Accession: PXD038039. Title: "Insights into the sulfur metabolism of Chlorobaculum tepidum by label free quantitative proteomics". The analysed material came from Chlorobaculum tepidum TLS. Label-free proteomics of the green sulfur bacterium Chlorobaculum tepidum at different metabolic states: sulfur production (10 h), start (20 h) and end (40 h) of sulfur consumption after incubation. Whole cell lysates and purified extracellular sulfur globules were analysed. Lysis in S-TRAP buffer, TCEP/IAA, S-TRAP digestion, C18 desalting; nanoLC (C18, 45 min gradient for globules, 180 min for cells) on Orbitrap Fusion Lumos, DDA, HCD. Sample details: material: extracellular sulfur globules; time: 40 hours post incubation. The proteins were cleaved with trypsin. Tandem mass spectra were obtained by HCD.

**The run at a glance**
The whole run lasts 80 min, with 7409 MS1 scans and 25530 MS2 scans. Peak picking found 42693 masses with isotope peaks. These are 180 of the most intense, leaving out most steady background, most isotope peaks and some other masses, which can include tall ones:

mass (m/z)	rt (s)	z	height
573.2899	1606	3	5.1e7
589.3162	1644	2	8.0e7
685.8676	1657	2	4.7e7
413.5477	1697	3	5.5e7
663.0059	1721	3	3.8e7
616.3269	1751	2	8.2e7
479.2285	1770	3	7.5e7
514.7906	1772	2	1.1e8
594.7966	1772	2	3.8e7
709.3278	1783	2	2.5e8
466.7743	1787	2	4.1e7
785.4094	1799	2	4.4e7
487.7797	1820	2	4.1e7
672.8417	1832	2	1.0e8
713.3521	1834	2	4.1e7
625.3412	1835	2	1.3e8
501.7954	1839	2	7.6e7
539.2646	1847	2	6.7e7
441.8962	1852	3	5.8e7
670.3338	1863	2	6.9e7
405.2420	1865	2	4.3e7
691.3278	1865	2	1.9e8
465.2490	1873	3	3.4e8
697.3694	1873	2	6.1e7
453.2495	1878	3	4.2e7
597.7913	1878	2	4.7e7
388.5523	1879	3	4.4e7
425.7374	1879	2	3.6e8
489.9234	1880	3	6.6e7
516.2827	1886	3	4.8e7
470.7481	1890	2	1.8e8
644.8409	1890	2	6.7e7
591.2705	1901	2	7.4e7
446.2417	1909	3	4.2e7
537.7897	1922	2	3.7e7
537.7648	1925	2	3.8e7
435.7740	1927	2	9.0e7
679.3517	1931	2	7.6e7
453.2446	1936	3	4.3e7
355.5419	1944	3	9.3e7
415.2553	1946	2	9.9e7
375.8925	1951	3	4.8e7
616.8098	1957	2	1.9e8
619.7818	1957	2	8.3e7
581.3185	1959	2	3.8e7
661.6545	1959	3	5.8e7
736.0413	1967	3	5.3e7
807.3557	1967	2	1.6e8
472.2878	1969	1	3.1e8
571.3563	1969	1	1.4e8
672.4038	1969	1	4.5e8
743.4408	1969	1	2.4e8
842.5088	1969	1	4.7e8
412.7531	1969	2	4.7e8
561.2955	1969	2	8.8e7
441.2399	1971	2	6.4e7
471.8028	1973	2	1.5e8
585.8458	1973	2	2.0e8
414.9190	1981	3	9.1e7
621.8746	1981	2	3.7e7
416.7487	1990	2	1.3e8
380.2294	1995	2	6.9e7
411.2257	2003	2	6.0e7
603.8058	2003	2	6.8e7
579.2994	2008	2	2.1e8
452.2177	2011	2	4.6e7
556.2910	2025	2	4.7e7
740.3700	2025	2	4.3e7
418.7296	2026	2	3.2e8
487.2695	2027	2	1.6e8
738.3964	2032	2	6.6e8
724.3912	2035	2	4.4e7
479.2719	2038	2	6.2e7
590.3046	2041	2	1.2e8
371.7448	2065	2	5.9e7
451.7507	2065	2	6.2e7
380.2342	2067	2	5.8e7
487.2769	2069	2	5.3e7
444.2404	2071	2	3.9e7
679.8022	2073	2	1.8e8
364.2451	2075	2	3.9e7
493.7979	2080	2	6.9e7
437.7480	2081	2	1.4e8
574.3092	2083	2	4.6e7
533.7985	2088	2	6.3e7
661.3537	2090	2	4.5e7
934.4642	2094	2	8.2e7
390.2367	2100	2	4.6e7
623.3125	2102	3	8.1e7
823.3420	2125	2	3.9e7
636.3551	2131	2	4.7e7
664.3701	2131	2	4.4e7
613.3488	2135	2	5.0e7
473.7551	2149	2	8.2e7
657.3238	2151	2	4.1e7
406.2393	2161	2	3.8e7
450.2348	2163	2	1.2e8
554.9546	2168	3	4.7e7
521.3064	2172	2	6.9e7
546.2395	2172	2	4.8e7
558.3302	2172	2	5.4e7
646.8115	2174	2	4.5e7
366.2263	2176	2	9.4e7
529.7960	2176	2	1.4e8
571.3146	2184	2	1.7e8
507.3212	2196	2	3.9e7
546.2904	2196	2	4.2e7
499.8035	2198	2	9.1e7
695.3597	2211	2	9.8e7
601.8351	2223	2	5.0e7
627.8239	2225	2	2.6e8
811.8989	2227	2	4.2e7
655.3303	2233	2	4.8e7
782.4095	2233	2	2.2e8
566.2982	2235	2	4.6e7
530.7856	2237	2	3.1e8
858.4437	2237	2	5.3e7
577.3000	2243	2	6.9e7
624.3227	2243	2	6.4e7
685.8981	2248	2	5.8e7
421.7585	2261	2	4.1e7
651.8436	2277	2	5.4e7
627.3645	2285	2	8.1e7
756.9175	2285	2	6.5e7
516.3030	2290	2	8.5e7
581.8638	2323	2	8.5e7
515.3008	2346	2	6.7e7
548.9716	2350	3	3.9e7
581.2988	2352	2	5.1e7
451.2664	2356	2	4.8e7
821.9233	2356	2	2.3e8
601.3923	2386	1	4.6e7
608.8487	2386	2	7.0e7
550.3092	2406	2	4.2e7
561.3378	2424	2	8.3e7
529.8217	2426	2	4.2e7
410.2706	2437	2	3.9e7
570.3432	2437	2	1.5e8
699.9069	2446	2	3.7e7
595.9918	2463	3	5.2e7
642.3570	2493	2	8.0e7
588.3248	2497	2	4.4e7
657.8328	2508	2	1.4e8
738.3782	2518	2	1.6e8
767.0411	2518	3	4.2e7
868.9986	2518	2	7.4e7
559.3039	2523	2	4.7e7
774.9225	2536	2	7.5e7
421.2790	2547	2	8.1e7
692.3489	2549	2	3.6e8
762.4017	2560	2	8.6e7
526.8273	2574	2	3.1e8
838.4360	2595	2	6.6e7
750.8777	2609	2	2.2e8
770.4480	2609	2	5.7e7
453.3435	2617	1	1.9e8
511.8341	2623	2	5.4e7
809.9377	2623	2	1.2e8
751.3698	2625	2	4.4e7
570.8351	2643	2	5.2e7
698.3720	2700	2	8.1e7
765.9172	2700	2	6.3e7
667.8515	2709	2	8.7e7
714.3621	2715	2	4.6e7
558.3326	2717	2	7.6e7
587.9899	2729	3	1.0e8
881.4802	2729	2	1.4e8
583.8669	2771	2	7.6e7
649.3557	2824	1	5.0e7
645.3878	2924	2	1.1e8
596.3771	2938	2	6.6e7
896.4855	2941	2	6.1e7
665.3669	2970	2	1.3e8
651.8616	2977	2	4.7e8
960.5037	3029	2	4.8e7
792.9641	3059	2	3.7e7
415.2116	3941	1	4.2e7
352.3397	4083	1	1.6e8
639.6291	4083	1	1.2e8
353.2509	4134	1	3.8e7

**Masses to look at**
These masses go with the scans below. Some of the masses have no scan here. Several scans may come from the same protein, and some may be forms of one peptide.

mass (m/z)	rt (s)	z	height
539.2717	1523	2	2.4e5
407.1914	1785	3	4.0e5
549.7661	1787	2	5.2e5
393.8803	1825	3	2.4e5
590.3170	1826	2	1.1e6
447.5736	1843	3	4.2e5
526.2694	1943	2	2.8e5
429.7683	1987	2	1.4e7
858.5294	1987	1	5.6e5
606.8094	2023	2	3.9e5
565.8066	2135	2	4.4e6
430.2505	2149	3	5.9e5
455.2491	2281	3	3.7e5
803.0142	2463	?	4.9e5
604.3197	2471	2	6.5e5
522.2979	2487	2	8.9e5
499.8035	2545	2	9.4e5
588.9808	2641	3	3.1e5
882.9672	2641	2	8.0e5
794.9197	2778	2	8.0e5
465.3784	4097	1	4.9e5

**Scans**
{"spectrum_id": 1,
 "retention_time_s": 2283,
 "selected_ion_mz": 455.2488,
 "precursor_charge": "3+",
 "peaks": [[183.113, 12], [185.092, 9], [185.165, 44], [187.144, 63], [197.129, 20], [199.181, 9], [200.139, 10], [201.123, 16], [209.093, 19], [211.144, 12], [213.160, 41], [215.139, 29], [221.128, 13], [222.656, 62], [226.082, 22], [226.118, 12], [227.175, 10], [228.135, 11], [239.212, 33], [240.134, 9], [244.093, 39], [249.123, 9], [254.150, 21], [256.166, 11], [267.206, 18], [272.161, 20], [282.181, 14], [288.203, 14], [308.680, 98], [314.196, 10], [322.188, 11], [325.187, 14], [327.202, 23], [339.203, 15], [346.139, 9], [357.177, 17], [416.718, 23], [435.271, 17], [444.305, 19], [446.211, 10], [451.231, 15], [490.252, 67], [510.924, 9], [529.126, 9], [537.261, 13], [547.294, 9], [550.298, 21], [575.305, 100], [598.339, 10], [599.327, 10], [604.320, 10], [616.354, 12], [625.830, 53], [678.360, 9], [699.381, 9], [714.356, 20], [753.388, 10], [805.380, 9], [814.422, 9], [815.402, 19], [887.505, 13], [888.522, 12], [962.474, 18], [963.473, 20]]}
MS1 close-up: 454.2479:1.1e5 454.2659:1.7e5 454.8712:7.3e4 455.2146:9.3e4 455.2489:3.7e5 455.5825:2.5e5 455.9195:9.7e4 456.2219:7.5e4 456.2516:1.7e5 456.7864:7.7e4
What each peak is: y3 444.305 | y3++ 222.656 | y5 616.354 | y5++ 308.680 | y7++ 416.718 | y8++ 490.252 | y10++ 575.305 | y11++ 625.830 | b2 215.139 | b3 272.161 | y2-NH3 314.196 | y5-H2O 598.339 | y5-NH3 599.327 | y6-NH3 714.356 | y7-H2O 814.422 | y7-NH3 815.402 | y8-NH3 962.474 | b2-H2O 197.129 | b3-H2O 254.150 | a2 187.144 | FT-CO internal 221.128 | FT internal 249.123 | y8-NH3 13C 963.473
Proposed sequence: LTGIFTDGDLRR - 99%

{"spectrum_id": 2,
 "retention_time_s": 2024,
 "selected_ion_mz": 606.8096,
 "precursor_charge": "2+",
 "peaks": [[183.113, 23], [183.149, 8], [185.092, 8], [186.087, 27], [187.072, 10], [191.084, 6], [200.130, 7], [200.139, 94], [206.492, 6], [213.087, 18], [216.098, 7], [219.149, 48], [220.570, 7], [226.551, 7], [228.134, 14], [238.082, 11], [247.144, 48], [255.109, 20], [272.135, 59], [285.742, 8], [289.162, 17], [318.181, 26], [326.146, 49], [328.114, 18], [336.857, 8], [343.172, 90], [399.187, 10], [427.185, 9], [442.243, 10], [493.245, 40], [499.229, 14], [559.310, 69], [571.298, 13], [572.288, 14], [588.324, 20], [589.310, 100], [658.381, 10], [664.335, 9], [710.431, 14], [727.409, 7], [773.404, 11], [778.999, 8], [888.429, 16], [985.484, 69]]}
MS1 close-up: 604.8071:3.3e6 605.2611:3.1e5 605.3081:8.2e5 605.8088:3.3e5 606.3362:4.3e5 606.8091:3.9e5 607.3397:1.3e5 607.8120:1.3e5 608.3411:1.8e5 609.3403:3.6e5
What each peak is: y5 559.310 | y6 658.381 | y7 773.404 | y8 888.429 | y9 985.484 | y9++ 493.245 | b2 228.134 | a2 200.139 | PDD internal 328.114 | PDDV internal 427.185
Proposed sequence: NLPDDVPDTVK - 99%

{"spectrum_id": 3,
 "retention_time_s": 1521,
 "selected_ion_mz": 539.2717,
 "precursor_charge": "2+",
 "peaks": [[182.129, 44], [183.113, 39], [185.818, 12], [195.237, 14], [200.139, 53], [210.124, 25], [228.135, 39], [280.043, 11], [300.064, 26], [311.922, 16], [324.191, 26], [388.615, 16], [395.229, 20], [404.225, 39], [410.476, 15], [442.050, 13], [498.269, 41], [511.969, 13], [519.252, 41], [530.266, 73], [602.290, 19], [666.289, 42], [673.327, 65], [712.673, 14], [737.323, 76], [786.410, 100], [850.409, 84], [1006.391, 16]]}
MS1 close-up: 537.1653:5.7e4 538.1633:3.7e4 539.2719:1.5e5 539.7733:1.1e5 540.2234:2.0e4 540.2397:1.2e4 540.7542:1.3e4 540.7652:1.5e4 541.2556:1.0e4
What each peak is: y4 404.225 | y5 519.252 | y6 666.289 | y7 737.323 | y8 850.409 | b2 228.135 | y6-CH4SO 602.290 | y7-CH4SO 673.327 | y8-CH4SO 786.410 | b2-H2O 210.124 | b3-NH3 324.191 | b4-NH3 395.229 | a2 200.139 | p-H2O++ 530.266
Proposed sequence: QVIAM(ox)DASAR - 99%

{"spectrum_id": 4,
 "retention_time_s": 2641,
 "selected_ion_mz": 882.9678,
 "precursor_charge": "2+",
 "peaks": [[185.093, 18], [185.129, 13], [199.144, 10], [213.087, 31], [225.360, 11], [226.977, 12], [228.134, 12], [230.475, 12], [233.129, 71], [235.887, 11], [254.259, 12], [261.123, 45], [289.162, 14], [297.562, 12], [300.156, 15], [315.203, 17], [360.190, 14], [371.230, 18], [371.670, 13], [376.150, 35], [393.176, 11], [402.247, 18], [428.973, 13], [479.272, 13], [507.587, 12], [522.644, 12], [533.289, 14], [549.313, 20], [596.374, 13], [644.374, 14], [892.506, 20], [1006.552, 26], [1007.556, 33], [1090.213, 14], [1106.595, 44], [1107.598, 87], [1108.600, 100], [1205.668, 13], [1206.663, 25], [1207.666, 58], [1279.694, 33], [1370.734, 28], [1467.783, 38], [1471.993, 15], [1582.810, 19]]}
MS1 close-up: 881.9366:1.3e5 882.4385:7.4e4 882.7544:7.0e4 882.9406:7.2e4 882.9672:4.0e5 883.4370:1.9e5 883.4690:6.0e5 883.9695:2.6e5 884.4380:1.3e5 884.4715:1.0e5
What each peak is: y2 289.162 | y3 402.247 | y4 549.313 | y9 1106.595 | y10 1205.668 | b2 185.129 | b3 300.156
Proposed sequence: AIDPYVTNTQLFLNR - 90%

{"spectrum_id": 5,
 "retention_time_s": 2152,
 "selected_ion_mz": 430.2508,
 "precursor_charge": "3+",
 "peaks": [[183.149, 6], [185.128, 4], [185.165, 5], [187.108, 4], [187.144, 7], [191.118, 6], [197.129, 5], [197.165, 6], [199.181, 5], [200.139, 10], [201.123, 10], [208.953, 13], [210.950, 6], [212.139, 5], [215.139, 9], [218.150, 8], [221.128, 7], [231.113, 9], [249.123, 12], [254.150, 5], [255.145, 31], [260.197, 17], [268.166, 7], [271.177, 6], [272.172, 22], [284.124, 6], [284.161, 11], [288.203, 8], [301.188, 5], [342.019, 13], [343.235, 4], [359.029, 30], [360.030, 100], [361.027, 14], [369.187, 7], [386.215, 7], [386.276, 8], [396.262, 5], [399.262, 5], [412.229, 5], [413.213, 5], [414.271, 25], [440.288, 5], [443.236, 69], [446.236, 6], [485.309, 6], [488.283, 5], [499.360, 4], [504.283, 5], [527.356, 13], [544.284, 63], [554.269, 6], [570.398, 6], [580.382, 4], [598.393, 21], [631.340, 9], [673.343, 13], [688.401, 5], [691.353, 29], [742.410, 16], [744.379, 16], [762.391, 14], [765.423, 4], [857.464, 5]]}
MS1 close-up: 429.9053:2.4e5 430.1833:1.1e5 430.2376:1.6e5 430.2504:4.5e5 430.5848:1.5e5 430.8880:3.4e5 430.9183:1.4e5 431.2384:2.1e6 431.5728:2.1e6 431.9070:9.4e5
What each peak is: y2 272.172 | y3 386.215 | y4 443.236 | y5 544.284 | y6 691.353 | y7 762.391 | b2 200.139 | b3 301.188 | b4 414.271 | b5 527.356 | b6 598.393 | y2-NH3 255.145 | y3-NH3 369.187 | y6-H2O 673.343 | y7-H2O 744.379 | y8-H2O 857.464 | b3-NH3 284.161 | b4-H2O 396.262 | b6-H2O 580.382 | a4 386.276 | a5 499.360 | a6 570.398 | IA internal 185.128 | TI-CO internal 187.144 | TI-H2O internal 197.129 | TI internal 215.139 | FT-CO internal 221.128 | FT-H2O internal 231.113 | FT internal 249.123 | ATII internal 399.262
Proposed sequence: KATIIAFTGNPR - 99%

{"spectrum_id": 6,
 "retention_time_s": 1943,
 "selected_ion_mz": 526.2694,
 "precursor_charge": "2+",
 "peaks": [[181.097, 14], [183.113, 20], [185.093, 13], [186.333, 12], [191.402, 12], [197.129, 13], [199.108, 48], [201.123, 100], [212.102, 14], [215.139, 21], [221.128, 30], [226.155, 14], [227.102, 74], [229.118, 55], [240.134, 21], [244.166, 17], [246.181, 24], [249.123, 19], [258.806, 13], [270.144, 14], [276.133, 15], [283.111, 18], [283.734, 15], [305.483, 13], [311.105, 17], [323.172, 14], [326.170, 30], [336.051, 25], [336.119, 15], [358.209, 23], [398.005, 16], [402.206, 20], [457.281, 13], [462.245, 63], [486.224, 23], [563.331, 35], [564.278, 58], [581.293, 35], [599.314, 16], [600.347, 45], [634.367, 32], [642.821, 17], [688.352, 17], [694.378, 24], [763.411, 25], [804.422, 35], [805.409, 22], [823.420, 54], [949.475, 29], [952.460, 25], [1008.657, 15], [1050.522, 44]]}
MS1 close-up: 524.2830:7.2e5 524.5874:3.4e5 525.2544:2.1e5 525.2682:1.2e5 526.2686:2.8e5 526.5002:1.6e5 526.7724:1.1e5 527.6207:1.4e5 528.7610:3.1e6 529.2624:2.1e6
What each peak is: y2 246.181 | y5 581.293 | y6 694.378 | y7 823.420 | y8 952.460 | b2 229.118 | y7-H2O 805.409 | a2 201.123 | GYD internal 336.119
Proposed sequence: VEELGYDVK - 99%

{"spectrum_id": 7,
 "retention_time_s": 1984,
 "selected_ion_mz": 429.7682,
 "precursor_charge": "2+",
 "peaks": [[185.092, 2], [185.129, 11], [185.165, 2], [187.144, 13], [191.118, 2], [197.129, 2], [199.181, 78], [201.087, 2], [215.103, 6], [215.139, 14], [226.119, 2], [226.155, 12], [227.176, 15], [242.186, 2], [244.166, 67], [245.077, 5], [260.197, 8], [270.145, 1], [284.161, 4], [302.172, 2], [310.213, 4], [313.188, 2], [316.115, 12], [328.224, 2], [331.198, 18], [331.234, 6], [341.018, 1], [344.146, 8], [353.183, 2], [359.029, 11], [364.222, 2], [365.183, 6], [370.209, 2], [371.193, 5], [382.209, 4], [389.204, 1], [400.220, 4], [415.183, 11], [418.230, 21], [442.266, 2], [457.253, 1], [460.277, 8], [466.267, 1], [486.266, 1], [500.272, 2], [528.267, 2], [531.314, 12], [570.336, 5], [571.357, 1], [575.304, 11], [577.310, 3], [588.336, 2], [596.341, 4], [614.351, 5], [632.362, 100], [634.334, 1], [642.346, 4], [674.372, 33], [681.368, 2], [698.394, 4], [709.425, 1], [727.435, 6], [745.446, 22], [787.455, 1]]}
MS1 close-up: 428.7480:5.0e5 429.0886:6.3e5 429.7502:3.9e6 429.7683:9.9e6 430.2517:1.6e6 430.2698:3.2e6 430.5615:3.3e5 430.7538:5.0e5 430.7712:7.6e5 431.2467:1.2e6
What each peak is: y2 244.166 | y3 331.198 | y4 418.230 | y5 531.314 | y6 632.362 | y7 745.446 | b2 227.176 | b3 328.224 | y2-H2O 226.155 | y3-H2O 313.188 | y4-H2O 400.220 | y6-H2O 614.351 | y7-H2O 727.435 | y7-H2O++ 364.222 | b3-H2O 310.213 | a2 199.181 | SP internal 185.092 | IT-CO internal 187.144 | IT-H2O internal 197.129 | IT internal 215.139 | TLS-H2O internal 284.161 | TLS internal 302.172 | TLSS internal 389.204
Proposed sequence: IITLSSPK - 99%
Likely co-fragmented peptide: AIVDEALK, 2+, precursor 429.75. Ions: b2 185.129 | y2 260.197 | y3 331.234 | y4 460.277 | b5 528.267 | y5 575.304 | y6 674.372 | y7 787.455

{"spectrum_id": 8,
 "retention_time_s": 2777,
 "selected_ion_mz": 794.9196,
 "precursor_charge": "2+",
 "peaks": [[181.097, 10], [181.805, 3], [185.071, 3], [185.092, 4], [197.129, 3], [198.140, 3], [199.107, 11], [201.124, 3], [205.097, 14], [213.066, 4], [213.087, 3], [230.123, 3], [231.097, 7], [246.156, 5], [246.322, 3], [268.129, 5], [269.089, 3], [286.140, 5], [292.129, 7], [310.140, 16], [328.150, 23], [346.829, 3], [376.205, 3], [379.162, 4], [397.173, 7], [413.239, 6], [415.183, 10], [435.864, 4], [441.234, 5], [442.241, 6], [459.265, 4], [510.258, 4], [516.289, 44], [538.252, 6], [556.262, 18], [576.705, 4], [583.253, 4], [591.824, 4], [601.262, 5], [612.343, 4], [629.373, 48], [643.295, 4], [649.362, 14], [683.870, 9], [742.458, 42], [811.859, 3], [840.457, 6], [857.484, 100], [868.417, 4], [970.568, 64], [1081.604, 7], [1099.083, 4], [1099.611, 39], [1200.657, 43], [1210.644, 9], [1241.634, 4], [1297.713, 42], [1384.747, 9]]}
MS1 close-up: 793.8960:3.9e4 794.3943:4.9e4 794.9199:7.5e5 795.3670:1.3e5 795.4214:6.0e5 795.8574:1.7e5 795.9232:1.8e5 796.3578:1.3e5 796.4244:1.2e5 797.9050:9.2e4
What each peak is: y2 246.156 | y4 459.265 | y5 516.289 | y6 629.373 | y7 742.458 | y8 857.484 | y9 970.568 | y10 1099.611 | y11 1200.657 | y12 1297.713 | y12++ 649.362 | y13 1384.747 | b2 205.097 | b3 292.129 | y4-NH3 442.241 | y6-NH3 612.343 | y8-NH3 840.457 | y10-H2O 1081.604 | y11-H2O++ 591.824 | y13-H2O++ 683.870 | b6-H2O 601.262 | PT-H2O internal 181.097 | SP internal 185.092 | PT internal 199.107 | TE-H2O internal 213.087 | TE internal 231.097 | SPT-H2O internal 268.129 | SPT internal 286.140 | PTE-H2O internal 310.140 | PTE internal 328.150 | SPTE internal 415.183 | PTEI internal 441.234 | PTEID internal 556.262
Proposed sequence: GFSPTEIDIIGNVAR - 99%

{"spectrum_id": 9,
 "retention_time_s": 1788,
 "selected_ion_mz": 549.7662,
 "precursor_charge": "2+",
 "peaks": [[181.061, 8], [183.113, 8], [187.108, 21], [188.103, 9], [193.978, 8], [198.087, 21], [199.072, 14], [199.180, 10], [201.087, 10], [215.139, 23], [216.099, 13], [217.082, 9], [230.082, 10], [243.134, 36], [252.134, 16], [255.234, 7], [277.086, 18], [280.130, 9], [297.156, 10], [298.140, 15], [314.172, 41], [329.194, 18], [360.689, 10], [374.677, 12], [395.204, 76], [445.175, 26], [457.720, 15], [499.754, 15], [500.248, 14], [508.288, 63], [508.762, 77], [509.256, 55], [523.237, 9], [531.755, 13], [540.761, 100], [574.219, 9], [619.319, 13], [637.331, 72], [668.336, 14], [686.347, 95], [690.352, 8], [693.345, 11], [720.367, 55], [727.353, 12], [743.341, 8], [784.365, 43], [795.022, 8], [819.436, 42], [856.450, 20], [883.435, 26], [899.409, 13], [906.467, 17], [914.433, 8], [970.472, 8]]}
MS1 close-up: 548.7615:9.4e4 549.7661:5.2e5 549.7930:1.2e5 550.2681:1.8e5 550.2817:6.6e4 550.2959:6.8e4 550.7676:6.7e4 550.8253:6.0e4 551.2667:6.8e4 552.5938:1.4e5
What each peak is: y3 395.204 | y4 508.288 | y5 637.331 | y6 784.365 | y7 883.435 | y8 970.472 | b2 216.099 | y5-H2O 619.319 | y6-CH4SO 720.367 | y7-CH4SO 819.436 | y8-CH4SO 906.467 | b2-H2O 198.087 | b2-NH3 199.072 | b3-H2O 297.156 | b3-NH3 298.140 | b4-NH3 445.175 | b5-NH3 574.219 | b7-H2O 743.341 | a2 188.103 | p-H2O++ 540.761 | SV internal 187.108 | EL-CO internal 215.139 | EL internal 243.134 | M(ox)E internal 277.086
Proposed sequence: QSVM(ox)ELGYR - 99%

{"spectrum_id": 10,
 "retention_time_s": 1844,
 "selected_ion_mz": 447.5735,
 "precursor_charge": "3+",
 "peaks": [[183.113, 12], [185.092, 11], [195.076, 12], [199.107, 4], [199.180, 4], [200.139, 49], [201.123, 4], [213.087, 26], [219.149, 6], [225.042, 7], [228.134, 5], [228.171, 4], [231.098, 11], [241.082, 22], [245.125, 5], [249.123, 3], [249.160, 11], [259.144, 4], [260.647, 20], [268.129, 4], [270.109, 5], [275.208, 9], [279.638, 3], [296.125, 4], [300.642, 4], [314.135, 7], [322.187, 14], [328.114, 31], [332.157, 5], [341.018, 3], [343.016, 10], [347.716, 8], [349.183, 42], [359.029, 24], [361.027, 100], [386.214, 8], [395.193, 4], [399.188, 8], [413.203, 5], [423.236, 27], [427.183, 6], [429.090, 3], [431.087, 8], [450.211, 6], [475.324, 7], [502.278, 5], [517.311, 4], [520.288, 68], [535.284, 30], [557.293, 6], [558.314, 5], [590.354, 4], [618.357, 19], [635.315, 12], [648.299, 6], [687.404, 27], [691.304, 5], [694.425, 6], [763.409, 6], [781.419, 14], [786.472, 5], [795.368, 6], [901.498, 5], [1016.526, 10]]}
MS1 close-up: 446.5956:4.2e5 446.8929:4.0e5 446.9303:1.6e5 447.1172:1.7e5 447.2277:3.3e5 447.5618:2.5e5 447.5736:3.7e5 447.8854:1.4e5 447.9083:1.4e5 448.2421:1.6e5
Compared with scan 2, the neutral mass is about 128.09 Da heavier. The peaks in common include that scan's b2. Moved by the same mass, divided by the ion's charge: that scan's y5 to 687.404 (y6 here), y6 to 786.472 (y7 here), y7 to 901.498 (y8 here), y8 to 1016.526 (y9 here), y9++ to 557.293 (y10++ here).
What each peak is: y2 275.208 | y4 475.324 | y5 590.354 | y6 687.404 | y7 786.472 | y8 901.498 | y9 1016.526 | y10++ 557.293 | b2 228.134 | a2 200.139
Proposed sequence: NLPDDVPDTVKK - 99%

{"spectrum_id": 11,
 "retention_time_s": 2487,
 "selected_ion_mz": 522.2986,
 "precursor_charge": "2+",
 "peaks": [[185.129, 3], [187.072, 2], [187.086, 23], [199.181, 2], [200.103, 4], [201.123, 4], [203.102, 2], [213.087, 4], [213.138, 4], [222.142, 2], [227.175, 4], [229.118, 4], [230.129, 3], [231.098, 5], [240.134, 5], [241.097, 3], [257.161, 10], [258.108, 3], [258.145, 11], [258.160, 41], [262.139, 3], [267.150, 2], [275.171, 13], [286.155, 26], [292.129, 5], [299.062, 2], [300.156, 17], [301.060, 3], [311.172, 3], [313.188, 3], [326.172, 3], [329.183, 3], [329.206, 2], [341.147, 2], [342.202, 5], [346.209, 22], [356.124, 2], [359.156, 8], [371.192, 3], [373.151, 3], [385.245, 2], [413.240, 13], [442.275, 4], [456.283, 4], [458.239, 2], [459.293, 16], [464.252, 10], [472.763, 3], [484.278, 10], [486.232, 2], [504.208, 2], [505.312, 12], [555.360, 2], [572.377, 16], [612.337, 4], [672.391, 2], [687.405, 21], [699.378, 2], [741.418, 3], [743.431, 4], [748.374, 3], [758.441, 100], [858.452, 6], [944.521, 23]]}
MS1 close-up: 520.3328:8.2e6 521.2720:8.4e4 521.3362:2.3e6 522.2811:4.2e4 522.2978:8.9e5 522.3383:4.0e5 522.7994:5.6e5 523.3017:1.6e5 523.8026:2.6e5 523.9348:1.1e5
What each peak is: y2 275.171 | y3 346.209 | y4 459.293 | y5 572.377 | y6 687.405 | y7 758.441 | y8 944.521 | y8++ 472.763 | b2 286.155 | y2-H2O 257.161 | y2-NH3 258.145 | y3-NH3 329.183 | y7-NH3 741.418 | y8-NH3++ 464.252 | a2 258.160 | LA internal 185.129 | AD internal 187.072 | IL-CO internal 199.181 | AQ internal 200.103 | DI-CO internal 201.123 | IL internal 227.175 | DI internal 229.118 | ADI internal 300.156 | LAQ internal 313.188 | DIL internal 342.202 | WAD internal 373.151 | ADIL internal 413.240 | WADI internal 486.232
Proposed sequence: VWADILAQK - 99%

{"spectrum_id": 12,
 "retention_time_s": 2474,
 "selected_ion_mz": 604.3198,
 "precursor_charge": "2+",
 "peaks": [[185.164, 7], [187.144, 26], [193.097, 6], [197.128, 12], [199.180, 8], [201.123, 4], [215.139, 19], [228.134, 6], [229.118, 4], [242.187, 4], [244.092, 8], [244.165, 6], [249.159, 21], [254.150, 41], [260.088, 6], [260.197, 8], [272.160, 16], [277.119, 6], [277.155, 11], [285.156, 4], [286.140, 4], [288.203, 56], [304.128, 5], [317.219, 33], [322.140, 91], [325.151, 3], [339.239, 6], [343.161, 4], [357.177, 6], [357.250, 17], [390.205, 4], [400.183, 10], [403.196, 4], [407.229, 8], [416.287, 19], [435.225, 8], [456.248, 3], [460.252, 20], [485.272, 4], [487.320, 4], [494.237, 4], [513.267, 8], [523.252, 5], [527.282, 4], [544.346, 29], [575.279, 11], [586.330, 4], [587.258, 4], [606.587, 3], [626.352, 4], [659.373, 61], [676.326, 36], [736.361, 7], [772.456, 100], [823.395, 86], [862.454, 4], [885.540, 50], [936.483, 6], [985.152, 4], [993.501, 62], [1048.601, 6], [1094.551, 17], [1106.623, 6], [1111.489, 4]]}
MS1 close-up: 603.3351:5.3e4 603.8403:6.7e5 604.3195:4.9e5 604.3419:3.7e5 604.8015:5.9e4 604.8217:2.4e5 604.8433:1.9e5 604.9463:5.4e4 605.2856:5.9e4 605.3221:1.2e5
Compared with scan 1, this peptide measures about 156.10 Da lighter. Recurring here: that scan's b2 and b3. Moved by the same mass: that scan's y3 to 288.203 (y2 here), y5 to 460.252 (y4 here).
What each peak is: y2 288.203 | y4 460.252 | y5 575.279 | y6 676.326 | y7 823.395 | y8 936.483 | y9 993.501 | y10 1094.551 | b2 215.139 | b3 272.160 | y7-H2O++ 403.196 | b2-H2O 197.128 | b3-H2O 254.150 | a2 187.144 | a3 244.165 | GDL internal 286.140
Proposed sequence: LTGIFTDGDLR - 99%

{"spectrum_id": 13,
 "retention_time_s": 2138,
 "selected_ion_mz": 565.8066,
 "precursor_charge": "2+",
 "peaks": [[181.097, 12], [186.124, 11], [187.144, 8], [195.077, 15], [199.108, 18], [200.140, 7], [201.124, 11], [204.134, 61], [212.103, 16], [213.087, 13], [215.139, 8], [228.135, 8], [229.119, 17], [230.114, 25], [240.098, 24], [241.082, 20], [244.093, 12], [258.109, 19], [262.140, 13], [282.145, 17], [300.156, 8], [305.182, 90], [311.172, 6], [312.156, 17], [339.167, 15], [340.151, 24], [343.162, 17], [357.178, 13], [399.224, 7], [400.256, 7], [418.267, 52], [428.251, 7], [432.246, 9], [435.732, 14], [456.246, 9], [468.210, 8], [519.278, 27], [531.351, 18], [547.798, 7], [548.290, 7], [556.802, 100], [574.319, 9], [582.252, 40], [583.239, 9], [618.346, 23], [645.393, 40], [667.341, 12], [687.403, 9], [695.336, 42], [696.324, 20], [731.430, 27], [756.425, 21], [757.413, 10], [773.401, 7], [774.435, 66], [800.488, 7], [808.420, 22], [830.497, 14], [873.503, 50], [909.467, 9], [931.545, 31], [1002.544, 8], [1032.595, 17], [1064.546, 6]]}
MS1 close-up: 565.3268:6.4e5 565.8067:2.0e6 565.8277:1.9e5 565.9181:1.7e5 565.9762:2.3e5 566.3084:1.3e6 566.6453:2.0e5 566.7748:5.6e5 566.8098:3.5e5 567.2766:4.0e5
What each peak is: y2 204.134 | y3 305.182 | y4 418.267 | y5 531.351 | y6 645.393 | y7 774.435 | y8 873.503 | y9 1002.544 | b2 258.109 | b3 357.178 | y2-H2O 186.124 | y4-H2O 400.256 | y7-H2O 756.425 | y7-NH3 757.413 | y8-H2O++ 428.251 | b2-H2O 240.098 | b2-NH3 241.082 | b3-H2O 339.167 | b3-NH3 340.151 | b4-H2O 468.210 | b5-H2O 582.252 | b5-NH3 583.239 | b6-H2O 695.336 | b6-NH3 696.324 | b7-H2O 808.420 | b8-H2O 909.467 | a2 230.114 | p-H2O++ 556.802 | LT-CO internal 187.144 | NI-CO internal 200.140 | EV-CO internal 201.124 | LT internal 215.139 | NI internal 228.135 | EV internal 229.119 | EN internal 244.093 | VEN internal 343.162 | VENI internal 456.246
Proposed sequence: QEVENILTGK - 99%

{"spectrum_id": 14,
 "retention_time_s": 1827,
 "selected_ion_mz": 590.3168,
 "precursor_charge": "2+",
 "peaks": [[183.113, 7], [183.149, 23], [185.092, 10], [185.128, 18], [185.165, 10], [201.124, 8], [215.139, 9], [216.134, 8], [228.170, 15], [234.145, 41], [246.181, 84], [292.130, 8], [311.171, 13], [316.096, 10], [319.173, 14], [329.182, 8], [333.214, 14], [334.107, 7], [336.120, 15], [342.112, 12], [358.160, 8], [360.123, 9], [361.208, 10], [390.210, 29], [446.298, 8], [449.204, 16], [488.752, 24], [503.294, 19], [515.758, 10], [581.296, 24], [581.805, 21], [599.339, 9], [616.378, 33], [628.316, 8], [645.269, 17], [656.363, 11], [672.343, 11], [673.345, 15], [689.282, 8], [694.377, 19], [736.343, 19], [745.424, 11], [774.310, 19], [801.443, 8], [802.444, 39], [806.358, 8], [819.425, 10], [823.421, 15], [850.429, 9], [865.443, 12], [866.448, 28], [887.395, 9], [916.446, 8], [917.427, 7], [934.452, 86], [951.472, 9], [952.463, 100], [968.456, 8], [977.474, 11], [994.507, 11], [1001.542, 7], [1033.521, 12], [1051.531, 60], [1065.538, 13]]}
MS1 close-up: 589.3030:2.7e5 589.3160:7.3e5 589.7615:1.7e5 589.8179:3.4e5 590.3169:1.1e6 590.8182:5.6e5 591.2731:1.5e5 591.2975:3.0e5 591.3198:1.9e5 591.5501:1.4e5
Compared with scan 6, the neutral mass is about 128.09 Da heavier. The peaks in common include scan 6's y2, y5, y6, y7 and y8.
What each peak is: y2 246.181 | y3 361.208 | y5 581.296 | y6 694.377 | y7 823.421 | y8 952.463 | y9 1051.531 | b2 228.170 | b5 599.339 | b6 656.363 | b7 819.425 | b8 934.452 | b9 1033.521 | b8-H2O 916.446 | b8-NH3 917.427 | p-NH3++ 581.805 | GYD internal 336.120 | VEE internal 358.160 | LGYD internal 449.204
Proposed sequence: KVEELGYDVK - 99%

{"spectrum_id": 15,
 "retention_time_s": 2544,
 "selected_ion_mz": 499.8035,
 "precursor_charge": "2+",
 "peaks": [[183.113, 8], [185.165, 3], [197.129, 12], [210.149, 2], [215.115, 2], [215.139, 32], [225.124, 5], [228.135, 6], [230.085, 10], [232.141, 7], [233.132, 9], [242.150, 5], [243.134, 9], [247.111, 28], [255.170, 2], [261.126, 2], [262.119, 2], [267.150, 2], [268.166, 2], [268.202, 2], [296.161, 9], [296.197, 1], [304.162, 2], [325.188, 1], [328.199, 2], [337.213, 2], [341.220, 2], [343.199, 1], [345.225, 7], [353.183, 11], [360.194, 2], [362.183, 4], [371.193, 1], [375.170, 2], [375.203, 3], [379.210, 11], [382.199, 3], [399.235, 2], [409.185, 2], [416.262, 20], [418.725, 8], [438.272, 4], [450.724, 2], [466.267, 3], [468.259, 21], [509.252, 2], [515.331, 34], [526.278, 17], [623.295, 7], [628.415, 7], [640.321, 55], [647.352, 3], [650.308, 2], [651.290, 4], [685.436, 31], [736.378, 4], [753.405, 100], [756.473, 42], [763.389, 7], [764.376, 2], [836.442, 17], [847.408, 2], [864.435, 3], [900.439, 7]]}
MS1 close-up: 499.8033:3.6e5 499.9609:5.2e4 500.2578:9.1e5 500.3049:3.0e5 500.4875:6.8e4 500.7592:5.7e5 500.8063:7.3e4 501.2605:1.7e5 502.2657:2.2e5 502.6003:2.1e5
What each peak is: y3 345.225 | y4 416.262 | y5 515.331 | y6 628.415 | y7 685.436 | y8 756.473 | b2 243.134 | b4 371.193 | y3-NH3 328.199 | y4-NH3 399.235 | b2-H2O 225.124 | b3-H2O 296.161 | b4-H2O 353.183 | b5-H2O 466.267 | a2 215.139 | a4 343.199 | VAG internal 228.135 | LAG internal 242.150 | AGLV internal 341.220
Proposed sequence: ELAGLVAGLR - 98%
Likely co-fragmented peptide: VM(ox)INFFGR, 2+, precursor 500.26. Ions: y2 232.141 | b2 247.111 | b3 360.194 | y3 379.210 | y4 526.278 | y5 640.321 | y6 753.405 | y7 900.439

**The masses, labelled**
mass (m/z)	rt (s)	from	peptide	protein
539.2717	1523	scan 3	QVIAM(ox)DASAR	Exopolyphosphatase, putative (Q8KBS0)
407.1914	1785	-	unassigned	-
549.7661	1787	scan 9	QSVM(ox)ELGYR	Exopolyphosphatase, putative (Q8KBS0)
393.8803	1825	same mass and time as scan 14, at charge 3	KVEELGYDVK	purA
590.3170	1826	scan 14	KVEELGYDVK	purA
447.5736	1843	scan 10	NLPDDVPDTVKK	miaB
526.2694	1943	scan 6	VEELGYDVK	purA
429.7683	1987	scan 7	IITLSSPK	aroF
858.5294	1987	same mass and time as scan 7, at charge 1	IITLSSPK	aroF
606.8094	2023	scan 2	NLPDDVPDTVK	miaB
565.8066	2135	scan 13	QEVENILTGK	aroF
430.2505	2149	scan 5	KATIIAFTGNPR	Carbohydrate isomerase, KpsF/GutQ family (Q8KFQ2)
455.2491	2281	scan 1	LTGIFTDGDLRR	Carbohydrate isomerase, KpsF/GutQ family (Q8KFQ2)
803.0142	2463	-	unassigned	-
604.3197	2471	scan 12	LTGIFTDGDLR	Carbohydrate isomerase, KpsF/GutQ family (Q8KFQ2)
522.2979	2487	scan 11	VWADILAQK	aroF
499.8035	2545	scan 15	ELAGLVAGLR	miaB
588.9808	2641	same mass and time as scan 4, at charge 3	AIDPYVTNTQLFLNR	purA
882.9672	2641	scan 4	AIDPYVTNTQLFLNR	purA
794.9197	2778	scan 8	GFSPTEIDIIGNVAR	Exopolyphosphatase, putative (Q8KBS0)
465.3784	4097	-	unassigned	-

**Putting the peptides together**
- Scans 1, 5 and 12: 3 peptides of Carbohydrate isomerase, KpsF/GutQ family (CT0270, Q8KFQ2). These scans cover residues 94-105 and 220-231 of its 299 residues.
- Scans 2, 10 and 15: 3 peptides of tRNA-2-methylthio-N(6)-dimethylallyladenosine synthase (miaB, Q8KB05). These scans cover residues 116-125 and 352-363 of its 444 residues.
- Scans 3, 8 and 9: 3 peptides of Exopolyphosphatase, putative (CT1713, Q8KBS0). These scans cover residues 255-264, 330-338 and 407-421 of its 518 residues.
- Scans 4, 6 and 14: 3 peptides of Adenylosuccinate synthetase (purA, Q8KAK6). These scans cover residues 95-104 and 207-221 of its 435 residues.
- Scans 7, 11 and 13: 3 peptides of Phospho-2-dehydro-3-deoxyheptonate aldolase (aroF, Q8KDR4). These scans cover residues 12-19, 40-49 and 281-289 of its 353 residues.